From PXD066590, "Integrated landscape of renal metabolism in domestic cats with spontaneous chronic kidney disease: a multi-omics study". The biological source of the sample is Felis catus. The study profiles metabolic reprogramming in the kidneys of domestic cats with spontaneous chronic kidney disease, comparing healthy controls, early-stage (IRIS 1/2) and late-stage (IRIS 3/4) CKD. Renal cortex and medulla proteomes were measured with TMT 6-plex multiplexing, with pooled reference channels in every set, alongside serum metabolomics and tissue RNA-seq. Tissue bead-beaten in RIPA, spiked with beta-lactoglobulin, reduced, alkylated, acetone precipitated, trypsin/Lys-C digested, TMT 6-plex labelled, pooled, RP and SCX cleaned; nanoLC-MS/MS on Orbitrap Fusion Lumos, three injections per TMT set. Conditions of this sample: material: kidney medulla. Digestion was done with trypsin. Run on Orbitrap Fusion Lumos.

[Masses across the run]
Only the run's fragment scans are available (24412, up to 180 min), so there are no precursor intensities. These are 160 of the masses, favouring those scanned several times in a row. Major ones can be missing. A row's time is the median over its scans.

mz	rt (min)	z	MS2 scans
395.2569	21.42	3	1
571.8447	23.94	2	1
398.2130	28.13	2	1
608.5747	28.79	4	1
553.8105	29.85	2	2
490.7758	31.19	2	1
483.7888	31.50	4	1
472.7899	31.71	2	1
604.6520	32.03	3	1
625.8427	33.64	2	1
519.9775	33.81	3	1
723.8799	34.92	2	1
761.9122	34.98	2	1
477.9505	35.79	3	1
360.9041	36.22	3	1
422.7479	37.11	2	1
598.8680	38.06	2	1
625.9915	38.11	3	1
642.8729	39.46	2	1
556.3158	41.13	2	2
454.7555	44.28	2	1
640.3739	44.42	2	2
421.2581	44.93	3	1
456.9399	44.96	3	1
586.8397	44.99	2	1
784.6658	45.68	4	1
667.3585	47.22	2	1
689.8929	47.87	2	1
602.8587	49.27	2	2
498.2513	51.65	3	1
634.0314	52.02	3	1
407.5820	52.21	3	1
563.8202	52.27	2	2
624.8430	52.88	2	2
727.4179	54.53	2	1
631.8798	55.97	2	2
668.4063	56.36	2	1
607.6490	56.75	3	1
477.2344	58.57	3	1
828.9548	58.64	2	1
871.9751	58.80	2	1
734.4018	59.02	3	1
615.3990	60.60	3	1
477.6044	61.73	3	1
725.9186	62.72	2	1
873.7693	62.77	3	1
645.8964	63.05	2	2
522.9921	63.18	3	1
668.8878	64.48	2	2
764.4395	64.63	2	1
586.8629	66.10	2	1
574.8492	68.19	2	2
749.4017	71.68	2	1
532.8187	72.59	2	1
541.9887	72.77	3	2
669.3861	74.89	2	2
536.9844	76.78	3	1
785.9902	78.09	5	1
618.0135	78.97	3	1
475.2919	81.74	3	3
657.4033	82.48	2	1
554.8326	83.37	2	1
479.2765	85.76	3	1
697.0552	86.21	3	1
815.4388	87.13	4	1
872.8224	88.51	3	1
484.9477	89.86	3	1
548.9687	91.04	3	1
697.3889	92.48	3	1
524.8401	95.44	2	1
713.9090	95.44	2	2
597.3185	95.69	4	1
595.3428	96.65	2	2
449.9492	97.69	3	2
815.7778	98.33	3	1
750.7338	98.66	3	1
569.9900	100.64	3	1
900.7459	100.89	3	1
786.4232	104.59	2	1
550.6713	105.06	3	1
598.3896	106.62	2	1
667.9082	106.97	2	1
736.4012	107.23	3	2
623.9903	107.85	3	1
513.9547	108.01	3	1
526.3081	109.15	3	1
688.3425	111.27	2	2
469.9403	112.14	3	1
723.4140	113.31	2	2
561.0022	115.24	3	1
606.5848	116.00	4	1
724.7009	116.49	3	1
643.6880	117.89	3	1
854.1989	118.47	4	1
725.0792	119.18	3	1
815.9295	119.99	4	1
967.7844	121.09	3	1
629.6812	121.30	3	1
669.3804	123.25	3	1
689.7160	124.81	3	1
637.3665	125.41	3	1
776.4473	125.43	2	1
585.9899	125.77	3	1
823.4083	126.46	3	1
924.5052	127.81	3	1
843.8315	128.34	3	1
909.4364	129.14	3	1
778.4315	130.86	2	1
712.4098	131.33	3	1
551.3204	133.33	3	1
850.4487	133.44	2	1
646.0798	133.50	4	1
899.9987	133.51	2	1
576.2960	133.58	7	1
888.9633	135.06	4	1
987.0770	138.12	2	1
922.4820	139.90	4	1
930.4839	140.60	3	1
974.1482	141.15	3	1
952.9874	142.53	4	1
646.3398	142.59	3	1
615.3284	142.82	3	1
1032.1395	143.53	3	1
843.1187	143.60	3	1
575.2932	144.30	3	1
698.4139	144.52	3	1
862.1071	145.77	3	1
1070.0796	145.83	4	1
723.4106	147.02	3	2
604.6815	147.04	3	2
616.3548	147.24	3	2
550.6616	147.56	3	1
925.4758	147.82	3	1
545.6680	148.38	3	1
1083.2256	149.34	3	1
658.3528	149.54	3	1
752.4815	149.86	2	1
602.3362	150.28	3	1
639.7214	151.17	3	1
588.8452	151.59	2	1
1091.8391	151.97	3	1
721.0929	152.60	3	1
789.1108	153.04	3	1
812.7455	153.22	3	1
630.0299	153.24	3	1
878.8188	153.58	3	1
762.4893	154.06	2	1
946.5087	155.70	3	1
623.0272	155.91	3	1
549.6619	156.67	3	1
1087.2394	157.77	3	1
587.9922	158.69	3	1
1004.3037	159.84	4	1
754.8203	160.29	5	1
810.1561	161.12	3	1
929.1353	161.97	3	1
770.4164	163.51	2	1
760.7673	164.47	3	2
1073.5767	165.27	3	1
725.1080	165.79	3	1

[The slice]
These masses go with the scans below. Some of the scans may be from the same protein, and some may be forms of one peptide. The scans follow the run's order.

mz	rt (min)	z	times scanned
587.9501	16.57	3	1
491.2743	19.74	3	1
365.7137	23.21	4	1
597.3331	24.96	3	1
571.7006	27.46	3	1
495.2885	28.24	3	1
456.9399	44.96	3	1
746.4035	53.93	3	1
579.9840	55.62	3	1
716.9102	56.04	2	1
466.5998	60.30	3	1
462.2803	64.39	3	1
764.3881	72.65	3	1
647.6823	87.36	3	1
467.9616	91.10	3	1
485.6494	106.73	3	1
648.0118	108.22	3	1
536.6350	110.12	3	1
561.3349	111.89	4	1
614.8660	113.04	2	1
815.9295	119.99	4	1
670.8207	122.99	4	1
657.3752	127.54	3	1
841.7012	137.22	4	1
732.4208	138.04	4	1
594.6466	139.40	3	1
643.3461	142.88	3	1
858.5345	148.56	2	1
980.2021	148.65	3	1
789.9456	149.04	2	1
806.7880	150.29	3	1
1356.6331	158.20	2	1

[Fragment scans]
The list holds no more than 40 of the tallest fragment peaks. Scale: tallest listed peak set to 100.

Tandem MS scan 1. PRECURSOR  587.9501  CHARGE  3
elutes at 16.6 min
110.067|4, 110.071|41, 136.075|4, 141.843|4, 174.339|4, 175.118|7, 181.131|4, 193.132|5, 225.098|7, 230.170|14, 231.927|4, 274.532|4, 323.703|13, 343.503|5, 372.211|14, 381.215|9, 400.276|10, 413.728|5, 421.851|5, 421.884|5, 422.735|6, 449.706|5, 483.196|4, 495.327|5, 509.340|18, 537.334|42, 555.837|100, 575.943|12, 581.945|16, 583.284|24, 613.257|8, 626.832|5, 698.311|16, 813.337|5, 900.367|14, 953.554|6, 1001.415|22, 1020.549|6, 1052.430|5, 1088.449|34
Fragment assignments:
175.118  y1 +R
583.284  y5
698.311  y6 +D
813.337  y7 +D
900.367  y8 +S
1001.415  y9 +T
1088.449  y10 +S
613.257  y11²⁺ +H
400.276  b2 +[TMT6plex]-IG
537.334  b3 +H
381.215  b5²⁺ +HS
372.211  b5-H2O²⁺
422.735  b6-H2O²⁺
509.340  a3
581.945  prec-H2O³⁺
225.098  HS internal
110.071  Imm-H
136.075  Imm-Y
230.170  tag ion
Best match: [TMT6plex]-IGHHSTSDDSSAYR
Match confidence: 0.99
From: 2-oxoisovalerate dehydrogenase subunit alpha (TMEM91, A0ABI7XAC1)

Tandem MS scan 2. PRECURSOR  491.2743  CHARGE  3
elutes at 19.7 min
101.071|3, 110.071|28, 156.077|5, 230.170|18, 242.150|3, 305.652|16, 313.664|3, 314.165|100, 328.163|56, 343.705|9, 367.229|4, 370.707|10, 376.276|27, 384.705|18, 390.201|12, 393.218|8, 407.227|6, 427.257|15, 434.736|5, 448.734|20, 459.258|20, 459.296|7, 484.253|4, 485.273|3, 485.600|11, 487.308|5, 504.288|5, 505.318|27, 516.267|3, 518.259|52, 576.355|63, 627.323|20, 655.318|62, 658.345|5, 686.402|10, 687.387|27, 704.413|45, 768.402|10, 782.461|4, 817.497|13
Fragment assignments:
376.276  y1 +K[TMT6plex]
505.318  y2 +E
576.355  y3 +A
704.413  y4 +Q
817.497  y5 +L
390.201  b1 +[TMT6plex]-C[Carbamidomethyl]
518.259  b2 +Q
655.318  b3 +H
328.163  b3²⁺
768.402  b4 +L
384.705  b4²⁺
448.734  b5²⁺ +Q
484.253  b6²⁺ +A
487.308  y2-H2O
686.402  y4-H2O
687.387  y4-NH3
343.705  y4-H2O²⁺
627.323  a3
485.273  prec-H2O³⁺
485.600  prec-NH3³⁺
242.150  LQ internal
101.071  Imm-Q
110.071  Imm-H
230.170  tag ion
Best match: [TMT6plex]-C[Carbamidomethyl]QHLQAEK[TMT6plex]
Match confidence: 0.99
From: Myosin-9 (MYH9, A0ABI7YXZ1)

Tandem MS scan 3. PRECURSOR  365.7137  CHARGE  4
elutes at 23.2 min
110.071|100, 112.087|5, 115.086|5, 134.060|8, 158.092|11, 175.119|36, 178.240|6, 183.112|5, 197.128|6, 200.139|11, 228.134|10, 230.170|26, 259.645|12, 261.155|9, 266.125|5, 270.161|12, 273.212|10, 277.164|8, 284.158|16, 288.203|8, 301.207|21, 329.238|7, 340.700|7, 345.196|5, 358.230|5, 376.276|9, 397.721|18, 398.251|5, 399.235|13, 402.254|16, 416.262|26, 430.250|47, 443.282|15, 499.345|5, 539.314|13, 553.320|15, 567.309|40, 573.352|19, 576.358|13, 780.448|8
Fragment assignments:
175.119  y1 +R
288.203  y2 +L
416.262  y3 +Q
553.320  y4 +H
277.164  y4²⁺
780.448  y6 +NI
301.207  b1 +[TMT6plex]-A
430.250  b2 +E
567.309  b3 +H
284.158  b3²⁺
340.700  b4²⁺ +I
397.721  b5²⁺ +N
158.092  y1-NH3
398.251  y3-H2O
399.235  y3-NH3
273.212  a1
402.254  a2
539.314  a3
200.139  IN-CO internal
228.134  IN internal
266.125  HQ internal
110.071  Imm-H
112.087  Imm-R-NH3
230.170  tag ion
Best match: [TMT6plex]-AEHINIHQLR
Match confidence: 0.99
From: SH3 domain-containing protein (HCLS1, A0ABI7YSE6)

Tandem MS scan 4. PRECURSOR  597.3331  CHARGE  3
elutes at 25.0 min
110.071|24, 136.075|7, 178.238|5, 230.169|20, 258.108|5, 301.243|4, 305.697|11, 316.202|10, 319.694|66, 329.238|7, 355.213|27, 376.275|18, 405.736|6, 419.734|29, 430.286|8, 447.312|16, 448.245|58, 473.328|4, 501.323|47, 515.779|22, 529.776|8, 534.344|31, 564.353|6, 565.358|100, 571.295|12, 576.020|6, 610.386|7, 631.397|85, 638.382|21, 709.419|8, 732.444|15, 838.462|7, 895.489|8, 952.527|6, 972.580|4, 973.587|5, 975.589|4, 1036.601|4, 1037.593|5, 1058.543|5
Fragment assignments:
376.275  y1 +K[TMT6plex]
447.312  y2 +A
534.344  y3 +S
631.397  y4 +P
316.202  y4²⁺
732.444  y5 +T
952.527  y7 +GY
329.238  b1 +[TMT6plex]-V
430.286  b2 +T
501.323  b3 +A
638.382  b4 +H
319.694  b4²⁺
709.419  b5 +A
355.213  b5²⁺
838.462  b6 +E
419.734  b6²⁺
895.489  b7 +G
448.245  b7²⁺
1058.543  b8 +Y
529.776  b8²⁺
571.295  b9-H2O²⁺
301.243  a1
473.328  a3
610.386  a4
258.108  AEG internal
110.071  Imm-H
136.075  Imm-Y
230.169  tag ion
Best match: [TMT6plex]-VTAHAEGYTPSAK[TMT6plex]
Match confidence: 0.99
From: AE binding protein 1 (AEBP1, A0ABI7XDB0)

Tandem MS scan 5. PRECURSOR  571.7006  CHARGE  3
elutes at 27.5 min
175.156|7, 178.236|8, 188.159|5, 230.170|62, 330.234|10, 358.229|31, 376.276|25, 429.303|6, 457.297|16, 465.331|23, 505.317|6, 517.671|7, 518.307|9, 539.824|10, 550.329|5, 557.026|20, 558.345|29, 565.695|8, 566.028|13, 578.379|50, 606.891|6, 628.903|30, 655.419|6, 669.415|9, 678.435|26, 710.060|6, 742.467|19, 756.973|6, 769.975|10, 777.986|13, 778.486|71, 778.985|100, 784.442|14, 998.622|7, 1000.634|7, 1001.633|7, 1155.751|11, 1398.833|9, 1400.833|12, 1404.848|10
Fragment assignments:
376.276  y1 +K[TMT6plex]
465.331  y4²⁺ +K[TMT6plex]PV
1155.751  y6 +PE
578.379  y6²⁺
628.903  y7²⁺ +T
678.435  y8²⁺ +V
358.229  b1 +[TMT6plex]-Q
457.297  b2 +V
558.345  b3 +T
784.442  b5 +PE
669.415  b8²⁺ +K[TMT6plex]PV
330.234  a1
429.303  a2
565.695  prec-H2O³⁺
566.028  prec-NH3³⁺
230.170  tag ion
Best match: [TMT6plex]-QVTPEK[TMT6plex]PVK[TMT6plex]
Match confidence: 0.99
From: Activated RNA polymerase II transcriptional coactivator p15 (FBXO28, A0ABI7YI93)

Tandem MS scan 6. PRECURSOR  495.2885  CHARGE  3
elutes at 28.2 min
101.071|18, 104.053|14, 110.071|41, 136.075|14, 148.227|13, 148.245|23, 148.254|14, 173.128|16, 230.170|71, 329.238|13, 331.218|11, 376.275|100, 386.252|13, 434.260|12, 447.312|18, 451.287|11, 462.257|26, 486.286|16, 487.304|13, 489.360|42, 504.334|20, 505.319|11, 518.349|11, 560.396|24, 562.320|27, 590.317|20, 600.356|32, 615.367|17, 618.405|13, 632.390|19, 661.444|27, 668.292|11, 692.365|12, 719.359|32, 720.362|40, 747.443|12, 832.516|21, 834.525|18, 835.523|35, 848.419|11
Fragment assignments:
376.275  y1 +K[TMT6plex]
505.319  y2 +E
618.405  y3 +L
747.443  y4 +E
600.356  b3 +[TMT6plex]-LEQ
487.304  y2-H2O
101.071  Imm-Q
110.071  Imm-H
230.170  tag ion
Best match: [TMT6plex]-LEQHELEK[TMT6plex]
Match confidence: 0.85
Other possibilities: something else [0.15]
From: Family with sequence similarity 107 member B (FAM107B, A0ABI7XW50)

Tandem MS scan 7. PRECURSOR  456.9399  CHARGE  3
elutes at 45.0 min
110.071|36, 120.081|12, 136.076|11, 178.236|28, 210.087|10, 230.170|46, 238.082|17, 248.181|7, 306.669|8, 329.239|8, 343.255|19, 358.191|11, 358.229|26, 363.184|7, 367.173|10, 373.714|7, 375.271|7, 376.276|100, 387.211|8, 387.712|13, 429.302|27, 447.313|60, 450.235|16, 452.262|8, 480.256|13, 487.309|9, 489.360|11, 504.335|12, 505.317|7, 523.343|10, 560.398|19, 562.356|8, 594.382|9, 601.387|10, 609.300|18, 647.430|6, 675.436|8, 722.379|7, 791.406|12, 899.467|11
Fragment assignments:
376.276  y1 +K[TMT6plex]
447.313  y2 +A
560.398  y3 +L
647.430  y4 +S
367.173  b4
480.256  b5 +L
609.300  b6 +E
722.379  b7 +L
429.302  y2-H2O
791.406  b8-H2O
452.262  a5
110.071  Imm-H
230.170  tag ion
Best match: TGAHLELSLAK[TMT6plex]
Match confidence: 0.99
From: Vigilin (HDLBP, A0ABI7XHM9)

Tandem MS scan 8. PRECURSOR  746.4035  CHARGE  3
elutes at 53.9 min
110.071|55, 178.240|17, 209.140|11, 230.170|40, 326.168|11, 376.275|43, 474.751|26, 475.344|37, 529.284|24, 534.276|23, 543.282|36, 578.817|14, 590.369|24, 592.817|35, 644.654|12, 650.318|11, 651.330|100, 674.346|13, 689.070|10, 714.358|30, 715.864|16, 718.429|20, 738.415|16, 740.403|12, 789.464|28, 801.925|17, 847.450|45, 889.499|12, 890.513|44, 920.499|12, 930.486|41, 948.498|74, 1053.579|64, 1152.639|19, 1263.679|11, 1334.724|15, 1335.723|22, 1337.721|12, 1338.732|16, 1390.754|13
Fragment assignments:
376.275  y1 +K[TMT6plex]
475.344  y2 +V
590.369  y3 +D
718.429  y4 +Q
789.464  y5 +A
890.513  y6 +T
1053.579  y7 +Y
1152.639  y8 +V
1390.754  y10 +TH
651.330  b4
847.450  b6 +PV
948.498  b7 +T
543.282  b8²⁺ +H
592.817  b9²⁺ +V
674.346  b10²⁺ +Y
930.486  b7-H2O
534.276  b8-H2O²⁺
715.864  b11-H2O²⁺
920.499  a7
740.403  prec-H2O³⁺
110.071  Imm-H
230.170  tag ion
Best match: [TMT6plex]-GSYNPVTHVYTAQDVK[TMT6plex]
Match confidence: 0.99
From: Beta-hexosaminidase (HEXA, G4XSV9)

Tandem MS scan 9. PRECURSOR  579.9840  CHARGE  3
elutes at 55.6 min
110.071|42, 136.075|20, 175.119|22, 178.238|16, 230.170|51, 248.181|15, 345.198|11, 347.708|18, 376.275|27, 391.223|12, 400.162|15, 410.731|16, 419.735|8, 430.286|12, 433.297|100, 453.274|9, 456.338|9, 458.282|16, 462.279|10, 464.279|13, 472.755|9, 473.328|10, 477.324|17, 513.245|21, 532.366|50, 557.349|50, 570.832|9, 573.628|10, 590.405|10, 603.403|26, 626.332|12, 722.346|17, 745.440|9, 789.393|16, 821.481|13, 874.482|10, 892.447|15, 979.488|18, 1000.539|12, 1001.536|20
Fragment assignments:
376.275  y1 +K[TMT6plex]
433.297  y2 +G
532.366  y3 +V
603.403  y4 +A
400.162  b3 +FDH
513.245  b4 +I
626.332  b5 +L
789.393  b6 +Y
110.071  Imm-H
136.075  Imm-Y
230.170  tag ion
Best match: FDHILYTGSTAVGK[TMT6plex]
Match confidence: 0.99
From: Aldehyde dehydrogenase (ALDH3A2, A0ABI7XY13)

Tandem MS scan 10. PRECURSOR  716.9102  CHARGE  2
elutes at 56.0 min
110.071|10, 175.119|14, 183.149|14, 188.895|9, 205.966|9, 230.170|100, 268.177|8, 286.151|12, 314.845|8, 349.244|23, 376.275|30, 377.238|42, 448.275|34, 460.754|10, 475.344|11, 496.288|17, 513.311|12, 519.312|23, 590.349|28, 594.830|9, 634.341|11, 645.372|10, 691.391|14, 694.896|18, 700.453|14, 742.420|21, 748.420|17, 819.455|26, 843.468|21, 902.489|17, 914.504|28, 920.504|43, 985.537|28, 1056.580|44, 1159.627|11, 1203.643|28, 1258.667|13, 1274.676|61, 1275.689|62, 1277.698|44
Fragment assignments:
175.119  y1 +R
513.311  y5
742.420  y8 +GAT
843.468  y9 +T
914.504  y10 +A
985.537  y11 +A
1056.580  y12 +A
377.238  b1 +[TMT6plex]-F
448.275  b2 +A
519.312  b3 +A
590.349  b4 +A
691.391  b5 +T
748.420  b6 +G
819.455  b7 +A
920.504  b8 +T
286.151  y3-NH3
496.288  y5-NH3
902.489  b8-H2O
349.244  a1
230.170  tag ion
Best match: [TMT6plex]-FAAATGATPIAGR
Match confidence: 0.99
From: Small ribosomal subunit protein uS2 (RPSA, A0ABI7WWY9)

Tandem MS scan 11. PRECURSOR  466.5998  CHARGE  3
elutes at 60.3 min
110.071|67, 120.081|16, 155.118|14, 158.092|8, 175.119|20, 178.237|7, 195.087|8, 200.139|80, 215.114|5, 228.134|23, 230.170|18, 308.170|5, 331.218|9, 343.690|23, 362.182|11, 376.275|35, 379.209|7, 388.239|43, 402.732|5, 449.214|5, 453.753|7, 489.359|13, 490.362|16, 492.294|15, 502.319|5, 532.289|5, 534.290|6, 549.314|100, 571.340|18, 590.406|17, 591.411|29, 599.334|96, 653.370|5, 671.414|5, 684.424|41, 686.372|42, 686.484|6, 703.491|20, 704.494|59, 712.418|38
Fragment assignments:
175.119  y1 +R
379.209  y3 +FG
492.294  y4 +L
549.314  y5 +G
686.372  y6 +H
343.690  y6²⁺
534.290  y10²⁺
331.218  b1 +[TMT6plex]-T
388.239  b2 +G
599.334  b4 +PN
712.418  b5 +L
453.753  b7²⁺ +HG
158.092  y1-NH3
215.114  y2-NH3
362.182  y3-NH3
532.289  y5-NH3
571.340  a4
684.424  a5
195.087  HG internal
200.139  NL-CO internal
228.134  NL internal
308.170  LHG internal
110.071  Imm-H
120.081  Imm-F
230.170  tag ion
Best match: [TMT6plex]-TGPNLHGLFGR
Match confidence: 0.99
From: Cytochrome c domain-containing protein (CYCS, M3X7H4)

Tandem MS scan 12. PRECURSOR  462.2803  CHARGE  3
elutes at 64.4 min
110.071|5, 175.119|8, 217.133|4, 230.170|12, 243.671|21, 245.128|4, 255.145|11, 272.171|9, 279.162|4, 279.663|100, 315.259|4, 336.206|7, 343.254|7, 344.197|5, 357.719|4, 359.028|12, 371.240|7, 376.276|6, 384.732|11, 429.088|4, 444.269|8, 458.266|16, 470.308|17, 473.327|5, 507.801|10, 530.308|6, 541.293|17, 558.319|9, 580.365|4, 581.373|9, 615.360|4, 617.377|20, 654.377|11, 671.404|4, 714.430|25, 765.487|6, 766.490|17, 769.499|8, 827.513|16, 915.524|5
Fragment assignments:
175.119  y1 +R
272.171  y2 +P
371.240  y3 +V
470.308  y4 +V
617.377  y5 +F
714.430  y6 +P
357.719  y6²⁺
827.513  y7 +L
558.319  b3 +[TMT6plex]-RGD
279.663  b3²⁺
671.404  b4 +L
336.206  b4²⁺
384.732  b5²⁺ +P
915.524  b6 +F
458.266  b6²⁺
507.801  b7²⁺ +V
255.145  y2-NH3
541.293  b3-NH3
654.377  b4-NH3
217.133  PF-CO internal
245.128  PF internal
344.197  PFV internal
230.170  tag ion
Best match: [TMT6plex]-RGDLPFVVPR
Match confidence: 0.99
From: Myosin-9 (MYH9, A0ABI7YXZ1)

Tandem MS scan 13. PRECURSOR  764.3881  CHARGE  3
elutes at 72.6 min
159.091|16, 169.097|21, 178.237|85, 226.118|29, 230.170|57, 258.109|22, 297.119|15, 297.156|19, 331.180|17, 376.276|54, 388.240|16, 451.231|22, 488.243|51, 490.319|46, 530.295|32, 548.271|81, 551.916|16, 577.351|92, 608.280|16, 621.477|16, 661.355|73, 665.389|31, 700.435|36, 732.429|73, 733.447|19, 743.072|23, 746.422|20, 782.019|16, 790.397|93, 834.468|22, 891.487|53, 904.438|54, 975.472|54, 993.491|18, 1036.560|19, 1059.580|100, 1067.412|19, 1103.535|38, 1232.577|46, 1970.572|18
Fragment assignments:
376.276  y1 +K[TMT6plex]
490.319  y2 +N
577.351  y3 +S
834.468  y5 +AW
891.487  y6 +G
1059.580  y8 +PA
530.295  y8²⁺
388.240  b2 +[TMT6plex]-SA
548.271  b3 +C[Carbamidomethyl]
661.355  b4 +L
790.397  b5 +E
904.438  b6 +N
975.472  b7 +A
1103.535  b8 +Q
1232.577  b9 +E
169.097  PA internal
226.118  PAG internal
258.109  QE internal
297.156  PAGA internal
159.091  Imm-W
230.170  tag ion
Best match: [TMT6plex]-SAC[Carbamidomethyl]LENAQEPAGAWSNK[TMT6plex]
Match confidence: 0.99
From: Vigilin (HDLBP, A0ABI7XHM9)

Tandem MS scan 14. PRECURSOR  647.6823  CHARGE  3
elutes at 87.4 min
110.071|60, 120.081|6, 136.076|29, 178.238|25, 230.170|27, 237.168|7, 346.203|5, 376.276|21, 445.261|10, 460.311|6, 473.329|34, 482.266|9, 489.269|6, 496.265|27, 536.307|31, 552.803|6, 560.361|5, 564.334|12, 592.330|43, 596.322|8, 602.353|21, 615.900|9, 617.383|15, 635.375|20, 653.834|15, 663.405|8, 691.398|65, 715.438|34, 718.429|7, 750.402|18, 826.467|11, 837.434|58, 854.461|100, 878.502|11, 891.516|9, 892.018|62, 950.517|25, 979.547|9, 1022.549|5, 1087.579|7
Fragment assignments:
376.276  y1 +K[TMT6plex]
536.307  y2 +C[Carbamidomethyl]
635.375  y3 +V
750.402  y4 +D
837.434  y5 +S
950.517  y6 +L
1087.579  y7 +H
445.261  b2 +[TMT6plex]-TN
592.330  b3 +F
691.398  b4 +V
854.461  b5 +Y
496.265  b6²⁺ +H
552.803  b7²⁺ +L
596.322  b8²⁺ +S
653.834  b9²⁺ +D
564.334  a3
663.405  a4
826.467  a5
110.071  Imm-H
120.081  Imm-F
136.076  Imm-Y
230.170  tag ion
Best match: [TMT6plex]-TNFVYHLSDVC[Carbamidomethyl]K[TMT6plex]
Match confidence: 0.99
From: Joining chain of multimeric IgA and IgM (AK6, A0ABI7X8W1)

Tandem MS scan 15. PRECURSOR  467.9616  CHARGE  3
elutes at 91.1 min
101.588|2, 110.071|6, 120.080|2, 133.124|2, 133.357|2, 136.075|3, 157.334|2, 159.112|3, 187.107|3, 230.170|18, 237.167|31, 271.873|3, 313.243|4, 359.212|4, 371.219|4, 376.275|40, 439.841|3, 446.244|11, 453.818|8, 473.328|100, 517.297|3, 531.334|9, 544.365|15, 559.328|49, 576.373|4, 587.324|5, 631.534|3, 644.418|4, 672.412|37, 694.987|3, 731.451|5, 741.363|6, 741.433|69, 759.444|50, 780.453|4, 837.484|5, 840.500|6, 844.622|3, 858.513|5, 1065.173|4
Fragment assignments:
376.275  y1 +K[TMT6plex]
473.328  y2 +P
237.167  y2²⁺
544.365  y3 +A
359.212  b1 +[TMT6plex]-E
446.244  b2 +S
559.328  b3 +L
672.412  b4 +L
759.444  b5 +S
858.513  b6 +V
741.433  b5-H2O
840.500  b6-H2O
531.334  a3
644.418  a4
731.451  a5
159.112  SV-CO internal
187.107  SV internal
230.170  tag ion
Best match: [TMT6plex]-ESLLSVAPK[TMT6plex]
Match confidence: 0.99
From: 4-aminobutyrate aminotransferase, mitochondrial (ABAT, A0ABI7WQ92)

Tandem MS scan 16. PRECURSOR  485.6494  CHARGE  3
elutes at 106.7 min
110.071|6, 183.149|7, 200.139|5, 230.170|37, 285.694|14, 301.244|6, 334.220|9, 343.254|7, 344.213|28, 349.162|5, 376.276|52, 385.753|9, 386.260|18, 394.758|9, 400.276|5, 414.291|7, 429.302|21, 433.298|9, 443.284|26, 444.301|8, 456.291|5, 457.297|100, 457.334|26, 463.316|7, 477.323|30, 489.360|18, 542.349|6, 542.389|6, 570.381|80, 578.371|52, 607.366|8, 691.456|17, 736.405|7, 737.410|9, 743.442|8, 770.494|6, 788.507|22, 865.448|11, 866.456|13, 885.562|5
Fragment assignments:
376.276  y1 +K[TMT6plex]
477.323  y2 +T
578.371  y3 +T
691.456  y4 +L
788.507  y5 +P
394.758  y5²⁺
885.562  y6 +P
443.284  y6²⁺
344.213  b1 +[TMT6plex]-N
457.297  b2 +I
570.381  b3 +I
770.494  y5-H2O
385.753  y5-H2O²⁺
429.302  a2
542.389  a3
230.170  tag ion
Best match: [TMT6plex]-NIIPPLTTK[TMT6plex]
Match confidence: 0.99
From: ATP-dependent (S)-NAD(P)H-hydrate dehydratase (CARKD, A0ABI7WHA6)

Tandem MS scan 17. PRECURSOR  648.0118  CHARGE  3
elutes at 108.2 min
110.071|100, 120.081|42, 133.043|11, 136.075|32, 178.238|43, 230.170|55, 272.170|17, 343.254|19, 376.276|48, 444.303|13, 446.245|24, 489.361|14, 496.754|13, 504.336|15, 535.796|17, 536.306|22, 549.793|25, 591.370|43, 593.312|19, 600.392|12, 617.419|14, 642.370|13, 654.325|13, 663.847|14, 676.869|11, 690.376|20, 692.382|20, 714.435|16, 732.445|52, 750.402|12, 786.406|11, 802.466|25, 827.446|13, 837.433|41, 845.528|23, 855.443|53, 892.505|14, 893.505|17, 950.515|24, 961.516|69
Against scan 14, the neutral mass is about 0.99 Da heavier. Recurring here: that scan's y1, y2, y4, y5 and y6. Moved by the same mass, divided by the ion's charge: scan 14's b2 to 446.245, b3 to 593.312, b4 to 692.382, b5 to 855.443, b6²⁺ to 496.754.
Fragment assignments:
376.276  y1 +K[TMT6plex]
536.306  y2 +C[Carbamidomethyl]
750.402  y4 +DV
837.433  y5 +S
950.515  y6 +L
446.245  b2 +[TMT6plex]-TN[Deamidated]
593.312  b3 +F
692.382  b4 +V
855.443  b5 +Y
496.754  b6²⁺ +H
654.325  b9²⁺ +LSD
827.446  a5
110.071  Imm-H
120.081  Imm-F
133.043  Imm-C(cam)
136.075  Imm-Y
230.170  tag ion
Best match: [TMT6plex]-TN[Deamidated]FVYHLSDVC[Carbamidomethyl]K[TMT6plex]
Match confidence: 0.98
From: Joining chain of multimeric IgA and IgM (AK6, A0ABI7X8W1)

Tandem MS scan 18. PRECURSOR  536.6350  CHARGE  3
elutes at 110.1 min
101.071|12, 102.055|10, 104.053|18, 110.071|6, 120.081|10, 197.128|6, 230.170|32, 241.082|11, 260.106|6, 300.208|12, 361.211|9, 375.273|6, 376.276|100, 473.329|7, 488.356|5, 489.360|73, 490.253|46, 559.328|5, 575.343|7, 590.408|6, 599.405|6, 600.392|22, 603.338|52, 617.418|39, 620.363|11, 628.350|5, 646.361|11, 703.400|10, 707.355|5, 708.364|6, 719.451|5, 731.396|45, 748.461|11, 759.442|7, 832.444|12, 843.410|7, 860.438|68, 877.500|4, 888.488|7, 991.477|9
Fragment assignments:
376.276  y1 +K[TMT6plex]
489.360  y2 +L
617.418  y3 +Q
748.461  y4 +M
877.500  y5 +E
361.211  b1 +[TMT6plex]-M
490.253  b2 +E
603.338  b3 +L
731.396  b4 +Q
860.438  b5 +E
991.477  b6 +M
599.405  y3-H2O
600.392  y3-NH3
843.410  b5-NH3
575.343  a3
703.400  a4
832.444  a5
260.106  MQ internal
101.071  Imm-Q
102.055  Imm-E
104.053  Imm-M
230.170  tag ion
Best match: [TMT6plex]-MELQEMQLK[TMT6plex]
Match confidence: 0.50
Other possibilities: [TMT6plex]-MEIQEMQLK[TMT6plex] [0.50]
I/L variants: identical fragment masses.
From: Tropomyosin 4 (TPM4, A0ABI7YWZ5)

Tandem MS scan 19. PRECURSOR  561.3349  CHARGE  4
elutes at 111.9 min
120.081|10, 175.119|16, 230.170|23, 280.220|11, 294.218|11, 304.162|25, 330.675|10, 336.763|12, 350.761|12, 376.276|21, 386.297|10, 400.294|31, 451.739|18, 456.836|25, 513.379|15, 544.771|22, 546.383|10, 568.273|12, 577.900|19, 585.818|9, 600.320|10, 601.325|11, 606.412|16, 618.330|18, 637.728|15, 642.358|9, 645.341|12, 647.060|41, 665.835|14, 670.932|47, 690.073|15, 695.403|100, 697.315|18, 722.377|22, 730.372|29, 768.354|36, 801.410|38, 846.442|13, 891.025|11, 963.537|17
Fragment assignments:
175.119  y1 +R
304.162  y2 +E
330.675  y5²⁺ +RAE
451.739  y7²⁺ +LE
544.771  y9²⁺ +GE
665.835  y11²⁺ +LE
722.377  y12²⁺ +I
294.218  b1²⁺ +[TMT6plex]-K[TMT6plex]
350.761  b2²⁺ +L
400.294  b3²⁺ +V
456.836  b4²⁺ +I
513.379  b5²⁺ +L
577.900  b6²⁺ +E
606.412  b7²⁺ +G
670.932  b8²⁺ +E
647.060  b13³⁺
690.073  b14³⁺ +E
230.170  tag ion
Best match: [TMT6plex]-K[TMT6plex]LVILEGELERAEER
Match confidence: 0.99
From: Tropomyosin 4 (TPM4, A0ABI7YWZ5)

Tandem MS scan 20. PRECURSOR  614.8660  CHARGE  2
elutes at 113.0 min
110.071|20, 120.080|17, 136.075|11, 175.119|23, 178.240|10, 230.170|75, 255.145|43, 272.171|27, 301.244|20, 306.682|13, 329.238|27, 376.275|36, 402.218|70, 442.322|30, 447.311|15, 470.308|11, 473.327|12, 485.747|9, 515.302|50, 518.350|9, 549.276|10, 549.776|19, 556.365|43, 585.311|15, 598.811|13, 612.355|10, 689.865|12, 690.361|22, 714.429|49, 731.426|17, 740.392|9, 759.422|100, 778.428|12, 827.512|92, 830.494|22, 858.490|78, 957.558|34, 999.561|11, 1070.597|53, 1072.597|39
Against scan 12, this peptide measures about 156.10 Da lighter. Shared peaks include that scan's y1, y2, y4, y6 and y7. Shifted by that mass: scan 12's b3 to 402.218 (b2 here), b4 to 515.302 (b3 here), b6 to 759.422 (b5 here).
Fragment assignments:
175.119  y1 +R
272.171  y2 +P
470.308  y4 +VV
714.429  y6 +PF
827.512  y7 +L
402.218  b2 +[TMT6plex]-GD
515.302  b3 +L
612.355  b4 +P
759.422  b5 +F
858.490  b6 +V
957.558  b7 +V
255.145  y2-NH3
731.426  a5
830.494  a6
120.080  Imm-F
230.170  tag ion
Best match: [TMT6plex]-GDLPFVVPR
Match confidence: 0.99
From: Myosin-9 (MYH9, A0ABI7YXZ1)

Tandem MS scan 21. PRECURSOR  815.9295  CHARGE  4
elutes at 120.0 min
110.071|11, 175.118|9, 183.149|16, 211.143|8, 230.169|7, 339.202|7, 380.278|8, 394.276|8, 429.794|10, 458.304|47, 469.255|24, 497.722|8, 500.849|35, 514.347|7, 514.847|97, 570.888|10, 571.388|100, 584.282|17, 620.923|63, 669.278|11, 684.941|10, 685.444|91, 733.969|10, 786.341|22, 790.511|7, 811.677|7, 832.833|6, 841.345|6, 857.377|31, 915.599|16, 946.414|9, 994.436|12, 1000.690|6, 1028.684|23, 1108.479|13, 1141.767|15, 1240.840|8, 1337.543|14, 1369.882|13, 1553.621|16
Fragment assignments:
175.118  y1 +R
469.255  y3 +FF
584.282  y4 +D
786.341  y6 +SD
857.377  y7 +A
994.436  y8 +H
497.722  y8²⁺
1108.479  y9 +N
1337.543  y12 +GGD
669.278  y12²⁺
1553.621  y14 +SE
841.345  y15²⁺ +Q
946.414  y17²⁺ +PI
394.276  b3²⁺ +[TMT6plex]-K[TMT6plex]TV
429.794  b4²⁺ +A
915.599  b5 +G
458.304  b5²⁺
1028.684  b6 +I
514.847  b6²⁺
1141.767  b7 +I
571.388  b7²⁺
1240.840  b8 +V
620.923  b8²⁺
1369.882  b9 +E
685.444  b9²⁺
733.969  b10²⁺ +P
790.511  b11²⁺ +I
832.833  y15-NH3²⁺
1000.690  a6
811.677  prec-NH3⁴⁺
183.149  PI-CO internal
211.143  PI internal
339.202  PIQ internal
110.071  Imm-H
230.169  tag ion
Best match: [TMT6plex]-K[TMT6plex]TVAGIIVEPIQSEGGDNHASDDFFR
Match confidence: 0.99
From: 4-aminobutyrate aminotransferase, mitochondrial (ABAT, A0ABI7WQ92)

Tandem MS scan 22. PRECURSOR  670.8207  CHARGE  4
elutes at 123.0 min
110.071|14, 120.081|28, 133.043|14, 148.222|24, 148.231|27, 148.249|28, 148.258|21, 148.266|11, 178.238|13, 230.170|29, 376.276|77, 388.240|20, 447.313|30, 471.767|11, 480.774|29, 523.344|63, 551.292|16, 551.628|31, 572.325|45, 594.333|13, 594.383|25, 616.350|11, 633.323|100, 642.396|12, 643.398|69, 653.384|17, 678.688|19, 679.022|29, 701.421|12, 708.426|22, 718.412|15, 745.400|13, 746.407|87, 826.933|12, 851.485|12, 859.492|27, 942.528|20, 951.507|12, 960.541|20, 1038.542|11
Fragment assignments:
376.276  y1 +K[TMT6plex]
523.344  y2 +F
594.383  y3 +A
708.426  y4 +N
951.507  y6 +NE
1038.542  y7 +S
633.323  b4
746.407  b5 +L
859.492  b6 +I
960.541  b7 +T
942.528  b7-H2O
718.412  a5
120.081  Imm-F
133.043  Imm-C(cam)
230.170  tag ion
Best match: [TMT6plex]-GMSQLITMSC[Carbamidomethyl]GSC[Carbamidomethyl]SNENAFK[TMT6plex]
Match confidence: 0.99
From: 4-aminobutyrate aminotransferase, mitochondrial (ABAT, A0ABI7WQ92)

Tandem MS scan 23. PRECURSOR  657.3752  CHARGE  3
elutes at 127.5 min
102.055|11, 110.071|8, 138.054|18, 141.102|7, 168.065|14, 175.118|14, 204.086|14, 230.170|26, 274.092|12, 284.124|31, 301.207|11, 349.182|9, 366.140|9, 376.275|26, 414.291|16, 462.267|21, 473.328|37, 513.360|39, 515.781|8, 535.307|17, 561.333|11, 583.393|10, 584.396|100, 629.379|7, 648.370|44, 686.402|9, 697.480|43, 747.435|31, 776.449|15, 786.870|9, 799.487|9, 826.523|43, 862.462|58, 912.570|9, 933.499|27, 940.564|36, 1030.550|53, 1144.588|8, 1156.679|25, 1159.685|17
Fragment assignments:
175.118  y1 +R
349.182  y3 +SS
462.267  y4 +I
561.333  y5 +V
648.370  y6 +S
747.435  y7 +V
862.462  y8 +D
933.499  y9 +A
1030.550  y10 +P
515.781  y10²⁺
1144.588  y11 +N
301.207  b1 +[TMT6plex]-A
414.291  b2 +I
513.360  b3 +V
584.396  b4 +A
697.480  b5 +I
826.523  b6 +E
940.564  b7 +N
912.570  a7
284.124  PAD internal
102.055  Imm-E
230.170  tag ion
Best match: [TMT6plex]-AIVAIENPADVSVISSR
Match confidence: 0.99
From: Small ribosomal subunit protein uS2 (RPSA, A0ABI7WWY9)

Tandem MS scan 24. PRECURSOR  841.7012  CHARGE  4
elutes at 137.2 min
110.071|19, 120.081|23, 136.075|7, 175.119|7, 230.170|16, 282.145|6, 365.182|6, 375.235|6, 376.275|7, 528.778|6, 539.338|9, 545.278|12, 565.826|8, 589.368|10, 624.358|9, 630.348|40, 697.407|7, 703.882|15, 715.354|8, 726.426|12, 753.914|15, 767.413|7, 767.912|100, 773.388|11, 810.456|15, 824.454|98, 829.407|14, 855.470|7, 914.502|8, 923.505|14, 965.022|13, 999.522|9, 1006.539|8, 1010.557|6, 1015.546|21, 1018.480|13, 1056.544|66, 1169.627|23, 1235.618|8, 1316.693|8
Fragment assignments:
175.119  y1 +R
375.235  y3 +SL
589.368  y5 +TL
726.426  y6 +H
855.470  y7 +E
999.522  y9 +GS
1056.544  y10 +G
528.778  y10²⁺
1169.627  y11 +I
1316.693  y12 +F
545.278  b3 +[TMT6plex]-EAD
773.388  b5 +LD
565.826  b6²⁺ +K[TMT6plex]
630.348  b7²⁺ +E
703.882  b8²⁺ +F
767.912  b9²⁺ +Q
824.454  b10²⁺ +L
923.505  b12²⁺ +PT
914.502  b12-H2O²⁺
965.022  b13-H2O²⁺
1015.546  b14-H2O²⁺
110.071  Imm-H
120.081  Imm-F
230.170  tag ion
Best match: [TMT6plex]-EADLDK[TMT6plex]EFQLPTTTFIGGSEHTLSLR
Match confidence: 0.99
From: oxoglutarate dehydrogenase (succinyl-transferring) (OGDHL, A0ABI7WQU9)

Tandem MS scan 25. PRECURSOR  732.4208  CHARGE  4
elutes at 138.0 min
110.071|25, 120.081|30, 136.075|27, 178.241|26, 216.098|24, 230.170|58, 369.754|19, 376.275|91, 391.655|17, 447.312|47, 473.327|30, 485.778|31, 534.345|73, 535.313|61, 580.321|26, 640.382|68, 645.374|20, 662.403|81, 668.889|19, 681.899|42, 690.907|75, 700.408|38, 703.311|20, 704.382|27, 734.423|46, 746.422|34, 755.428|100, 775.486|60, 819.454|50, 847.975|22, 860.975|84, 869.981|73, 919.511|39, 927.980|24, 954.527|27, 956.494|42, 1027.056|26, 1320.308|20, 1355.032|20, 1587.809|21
Fragment assignments:
376.275  y1 +K[TMT6plex]
447.312  y2 +A
534.345  y3 +S
662.403  y4 +Q
775.486  y5 +L
485.778  b7²⁺
535.313  b8²⁺ +V
640.382  b10²⁺ +PL
690.907  b11²⁺ +T
755.428  b12²⁺ +E
819.454  b13²⁺ +Q
869.981  b14²⁺ +T
919.511  b15²⁺ +V
1027.056  b17²⁺ +SQ
700.408  y11-H2O²⁺
681.899  b11-H2O²⁺
746.422  b12-H2O²⁺
860.975  b14-H2O²⁺
954.527  b16-NH3²⁺
216.098  SQ internal
230.170  tag ion
Best match: [TMT6plex]-VALRGEDVPLTEQTVSQVLQSAK[TMT6plex]
Match confidence: 0.99
From: Coatomer subunit zeta (COPZ1, A0ABI7ZVG9)

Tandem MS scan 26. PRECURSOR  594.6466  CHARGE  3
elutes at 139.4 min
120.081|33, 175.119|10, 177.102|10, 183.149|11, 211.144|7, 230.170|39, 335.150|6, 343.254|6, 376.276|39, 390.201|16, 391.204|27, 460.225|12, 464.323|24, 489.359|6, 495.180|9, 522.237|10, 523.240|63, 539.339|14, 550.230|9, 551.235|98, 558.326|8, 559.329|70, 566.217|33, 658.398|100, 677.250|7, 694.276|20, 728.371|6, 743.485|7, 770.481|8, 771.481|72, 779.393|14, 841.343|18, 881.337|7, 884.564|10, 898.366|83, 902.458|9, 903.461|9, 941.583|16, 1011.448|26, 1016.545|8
Fragment assignments:
175.119  y1 +R
335.150  y2 +C[Carbamidomethyl]
495.180  y3 +C[Carbamidomethyl]
566.217  y4 +A
694.276  y5 +Q
841.343  y6 +F
898.366  y7 +G
1011.448  y8 +I
343.254  b1 +[TMT6plex]-I
559.329  b3 +TD
658.398  b4 +V
771.481  b5 +I
884.564  b6 +I
941.583  b7 +G
677.250  y5-NH3
881.337  y7-NH3
743.485  a5
120.081  Imm-F
230.170  tag ion
Best match: [TMT6plex]-ITDVIIGFQAC[Carbamidomethyl]C[Carbamidomethyl]R
Match confidence: 0.99
From: Myosin-9 (MYH9, A0ABI7YXZ1)

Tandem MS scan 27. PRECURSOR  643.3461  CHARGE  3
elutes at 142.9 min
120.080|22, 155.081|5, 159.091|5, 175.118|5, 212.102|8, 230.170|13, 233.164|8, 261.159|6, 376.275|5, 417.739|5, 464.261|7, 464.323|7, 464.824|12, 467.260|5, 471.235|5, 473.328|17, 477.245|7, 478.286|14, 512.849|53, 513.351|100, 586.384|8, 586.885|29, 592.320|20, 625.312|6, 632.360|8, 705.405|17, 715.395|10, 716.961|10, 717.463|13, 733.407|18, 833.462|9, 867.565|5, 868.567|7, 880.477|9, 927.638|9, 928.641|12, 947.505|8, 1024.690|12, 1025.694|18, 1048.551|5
Fragment assignments:
175.118  y1 +R
464.261  y4 +AAF
592.320  y5 +Q
705.405  y6 +I
833.462  y7 +Q
947.505  y8 +N
1048.551  y9 +T
478.286  b2 +[TMT6plex]-FT
632.360  b4 +PG
733.407  b5 +T
880.477  b6 +F
715.395  b5-H2O
120.080  Imm-F
230.170  tag ion
Best match: [TMT6plex]-FTPGTFTNQIQAAFR
Match confidence: 0.99
From: Small ribosomal subunit protein uS2 (RPSA, A0ABI7WWY9)

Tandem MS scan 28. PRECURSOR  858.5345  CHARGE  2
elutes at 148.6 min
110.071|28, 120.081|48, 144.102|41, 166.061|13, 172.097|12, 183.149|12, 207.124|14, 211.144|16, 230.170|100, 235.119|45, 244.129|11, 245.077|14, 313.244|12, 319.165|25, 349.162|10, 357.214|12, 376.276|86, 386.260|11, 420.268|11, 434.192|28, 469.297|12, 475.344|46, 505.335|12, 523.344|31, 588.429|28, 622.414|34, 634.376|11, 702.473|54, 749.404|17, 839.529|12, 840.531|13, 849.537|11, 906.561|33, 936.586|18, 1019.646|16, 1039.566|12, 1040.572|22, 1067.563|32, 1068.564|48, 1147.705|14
Fragment assignments:
376.276  y1 +K[TMT6plex]
523.344  y2 +F
622.414  y3 +V
849.537  y5 +NI
906.561  y6 +G
1019.646  y7 +L
1147.705  y8 +Q
357.214  b4
505.335  y2-H2O
244.129  SGV internal
120.081  Imm-F
230.170  tag ion
Best match: VISGVLQLGNIVFK[TMT6plex]
Match confidence: 0.99
From: Myosin-9 (MYH9, A0ABI7YXZ1)

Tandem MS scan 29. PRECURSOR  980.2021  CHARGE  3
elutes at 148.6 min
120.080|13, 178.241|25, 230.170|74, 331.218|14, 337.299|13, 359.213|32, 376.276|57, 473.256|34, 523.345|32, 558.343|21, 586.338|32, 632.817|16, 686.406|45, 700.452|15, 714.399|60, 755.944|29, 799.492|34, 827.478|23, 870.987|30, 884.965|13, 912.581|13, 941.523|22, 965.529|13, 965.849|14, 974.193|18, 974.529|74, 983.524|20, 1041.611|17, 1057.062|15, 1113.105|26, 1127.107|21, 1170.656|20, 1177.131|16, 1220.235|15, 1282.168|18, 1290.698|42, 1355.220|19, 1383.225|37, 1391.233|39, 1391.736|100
Fragment assignments:
376.276  y1 +K[TMT6plex]
523.345  y2 +F
686.406  y3 +Y
799.492  y4 +L
912.581  y5 +L
1041.611  y6 +E
1170.656  y7 +E
755.944  y10²⁺ +AIR
870.987  y12²⁺ +TE
1113.105  y16²⁺
1177.131  y17²⁺ +Q
1290.698  y19²⁺ +NL
359.213  b1 +[TMT6plex]-E
473.256  b2 +N
586.338  b3 +L
714.399  b4 +Q
827.478  b5 +L
941.523  b6 +N
884.965  b13²⁺
1127.107  b17²⁺
1282.168  b19²⁺ +YF
331.218  a1
558.343  a3
974.193  prec-H2O³⁺
974.529  prec-NH3³⁺
120.080  Imm-F
230.170  tag ion
Best match: [TMT6plex]-ENLQLNQETEAIREELLYFK[TMT6plex]
Match confidence: 0.99
From: N-acetyltaurine hydrolase (PTER, A0ABI7YS32)

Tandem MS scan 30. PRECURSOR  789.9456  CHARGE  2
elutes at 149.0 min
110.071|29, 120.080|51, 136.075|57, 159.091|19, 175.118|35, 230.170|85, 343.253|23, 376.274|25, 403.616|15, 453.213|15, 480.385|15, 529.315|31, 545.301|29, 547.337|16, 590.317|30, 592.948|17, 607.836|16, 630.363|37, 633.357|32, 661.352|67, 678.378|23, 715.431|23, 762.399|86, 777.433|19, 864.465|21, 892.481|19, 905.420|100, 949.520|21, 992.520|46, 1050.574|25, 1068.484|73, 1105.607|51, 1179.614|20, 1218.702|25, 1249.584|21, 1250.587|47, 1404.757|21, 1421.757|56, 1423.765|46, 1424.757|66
Fragment assignments:
175.118  y1 +R
715.431  y5
949.520  y7 +FS
1050.574  y8 +T
1179.614  y9 +E
590.317  y9²⁺
529.315  b3 +[TMT6plex]-GLE
630.363  b4 +T
777.433  b5 +F
864.465  b6 +S
992.520  b7 +Q
1105.607  b8 +L
1218.702  b9 +I
1404.757  b10 +W
120.080  Imm-F
159.091  Imm-W
230.170  tag ion
Best match: [TMT6plex]-GLETFSQLIWR
Match confidence: 0.99
From: Beta-hexosaminidase (HEXA, G4XSV9)

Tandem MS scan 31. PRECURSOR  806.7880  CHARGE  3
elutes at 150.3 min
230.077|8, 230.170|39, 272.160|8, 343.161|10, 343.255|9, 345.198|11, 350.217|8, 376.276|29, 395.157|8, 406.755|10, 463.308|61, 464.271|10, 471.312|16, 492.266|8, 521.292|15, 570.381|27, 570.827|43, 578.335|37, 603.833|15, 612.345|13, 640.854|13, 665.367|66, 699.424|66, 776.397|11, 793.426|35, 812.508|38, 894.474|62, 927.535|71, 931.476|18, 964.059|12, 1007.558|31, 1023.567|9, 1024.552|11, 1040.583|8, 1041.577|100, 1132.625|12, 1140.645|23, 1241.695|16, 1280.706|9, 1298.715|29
Fragment assignments:
376.276  y1 +K[TMT6plex]
463.308  y2 +S
578.335  y3 +D
665.367  y4 +S
793.426  y5 +Q
894.474  y6 +T
1007.558  y7 +L
343.255  b1 +[TMT6plex]-L
471.312  b2 +Q
570.381  b3 +V
699.424  b4 +E
812.508  b5 +L
927.535  b6 +D
1041.577  b7 +N
1140.645  b8 +V
1241.695  b9 +T
1298.715  b10 +G
776.397  y5-NH3
1023.567  b7-H2O
1024.552  b7-NH3
1280.706  b10-H2O
230.077  DN internal
272.160  TGL internal
343.161  LDN internal
230.170  tag ion
Best match: [TMT6plex]-LQVELDNVTGLLTQSDSK[TMT6plex]
Match confidence: 0.99
From: Myosin-9 (MYH9, A0ABI7YXZ1)

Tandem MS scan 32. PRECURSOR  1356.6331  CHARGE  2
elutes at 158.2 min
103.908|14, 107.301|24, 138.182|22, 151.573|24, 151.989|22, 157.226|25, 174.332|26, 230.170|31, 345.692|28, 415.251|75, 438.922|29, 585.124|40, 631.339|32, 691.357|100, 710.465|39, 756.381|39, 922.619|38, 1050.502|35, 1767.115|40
Fragment assignments:
691.357  y6
1050.502  y9 +LMD
415.251  b2 +[TMT6plex]-GQ
230.170  tag ion
Best match: [TMT6plex]-GQWGTVC[Carbamidomethyl]DNLWDLMDASVVC[Carbamidomethyl]R isolated at M+1
Match confidence: 0.60
Other possibilities: something else [0.40]
From: Galectin-3-binding protein (LGALS3BP, A0ABI7Y9R3), if the peptide is right

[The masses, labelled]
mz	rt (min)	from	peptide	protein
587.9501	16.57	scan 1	[TMT6plex]-IGHHSTSDDSSAYR	TMEM91
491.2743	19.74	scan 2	[TMT6plex]-C[Carbamidomethyl]QHLQAEK[TMT6plex]	MYH9
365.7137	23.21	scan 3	[TMT6plex]-AEHINIHQLR	HCLS1
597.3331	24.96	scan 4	[TMT6plex]-VTAHAEGYTPSAK[TMT6plex]	AEBP1
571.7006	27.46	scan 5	[TMT6plex]-QVTPEK[TMT6plex]PVK[TMT6plex]	FBXO28
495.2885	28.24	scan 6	[TMT6plex]-LEQHELEK[TMT6plex]	FAM107B
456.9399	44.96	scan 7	TGAHLELSLAK[TMT6plex]	HDLBP
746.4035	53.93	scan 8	[TMT6plex]-GSYNPVTHVYTAQDVK[TMT6plex]	HEXA
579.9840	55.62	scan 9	FDHILYTGSTAVGK[TMT6plex]	ALDH3A2
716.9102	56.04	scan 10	[TMT6plex]-FAAATGATPIAGR	RPSA
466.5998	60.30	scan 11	[TMT6plex]-TGPNLHGLFGR	CYCS
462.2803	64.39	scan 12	[TMT6plex]-RGDLPFVVPR	MYH9
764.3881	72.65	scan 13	[TMT6plex]-SAC[Carbamidomethyl]LENAQEPAGAWSNK[TMT6plex]	HDLBP
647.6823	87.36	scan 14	[TMT6plex]-TNFVYHLSDVC[Carbamidomethyl]K[TMT6plex]	AK6
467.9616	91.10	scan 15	[TMT6plex]-ESLLSVAPK[TMT6plex]	ABAT
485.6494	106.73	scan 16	[TMT6plex]-NIIPPLTTK[TMT6plex]	CARKD
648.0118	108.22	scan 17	[TMT6plex]-TN[Deamidated]FVYHLSDVC[Carbamidomethyl]K[TMT6plex]	AK6
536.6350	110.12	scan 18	[TMT6plex]-MELQEMQLK[TMT6plex] (I or L uncertain)	TPM4
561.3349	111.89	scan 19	[TMT6plex]-K[TMT6plex]LVILEGELERAEER	TPM4
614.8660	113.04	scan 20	[TMT6plex]-GDLPFVVPR	MYH9
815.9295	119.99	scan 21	[TMT6plex]-K[TMT6plex]TVAGIIVEPIQSEGGDNHASDDFFR	ABAT
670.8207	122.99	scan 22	[TMT6plex]-GMSQLITMSC[Carbamidomethyl]GSC[Carbamidomethyl]SNENAFK[TMT6plex]	ABAT
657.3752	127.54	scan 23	[TMT6plex]-AIVAIENPADVSVISSR	RPSA
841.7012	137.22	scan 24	[TMT6plex]-EADLDK[TMT6plex]EFQLPTTTFIGGSEHTLSLR	OGDHL
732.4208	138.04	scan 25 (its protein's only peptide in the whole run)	[TMT6plex]-VALRGEDVPLTEQTVSQVLQSAK[TMT6plex]	COPZ1 (rests on one peptide)
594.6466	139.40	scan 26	[TMT6plex]-ITDVIIGFQAC[Carbamidomethyl]C[Carbamidomethyl]R	MYH9
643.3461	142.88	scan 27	[TMT6plex]-FTPGTFTNQIQAAFR	RPSA
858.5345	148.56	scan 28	VISGVLQLGNIVFK[TMT6plex]	MYH9
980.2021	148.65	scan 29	[TMT6plex]-ENLQLNQETEAIREELLYFK[TMT6plex]	PTER
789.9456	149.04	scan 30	[TMT6plex]-GLETFSQLIWR	HEXA
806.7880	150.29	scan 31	[TMT6plex]-LQVELDNVTGLLTQSDSK[TMT6plex]	MYH9
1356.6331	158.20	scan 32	[TMT6plex]-GQWGTVC[Carbamidomethyl]DNLWDLMDASVVC[Carbamidomethyl]R isolated at M+1 (uncertain)	LGALS3BP, if the peptide is right

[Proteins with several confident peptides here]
- Scans 2, 12, 20, 26, 28 and 31: 6 peptides of Myosin-9 (MYH9, A0ABI7YXZ1). These scans cover residues 342-355, 800-812, 952-959, 1299-1316 and 1944-1953 of its 1981 residues.
- Scans 7 and 13: 2 peptides of Vigilin (HDLBP, A0ABI7XHM9). These scans cover residues 51-67 and 111-121 of its 1268 residues.
- Scans 8 and 30: 2 peptides of Beta-hexosaminidase (HEXA, G4XSV9). These scans cover residues 138-148 and 225-240 of its 529 residues.
- Scans 10, 23 and 27: 3 peptides of Small ribosomal subunit protein uS2 (RPSA, A0ABI7WWY9). These scans cover residues 64-80 and 90-117 of its 295 residues.
- Scans 15, 21 and 22: 3 peptides of 4-aminobutyrate aminotransferase, mitochondrial (ABAT, A0ABI7WQ92). These scans cover residues 145-173 and 285-310 of its 500 residues.
- Scans 18 and 19: 2 peptides of Tropomyosin 4 (TPM4, A0ABI7YWZ5). These scans cover residues 105-113 and 132-146 of its 248 residues.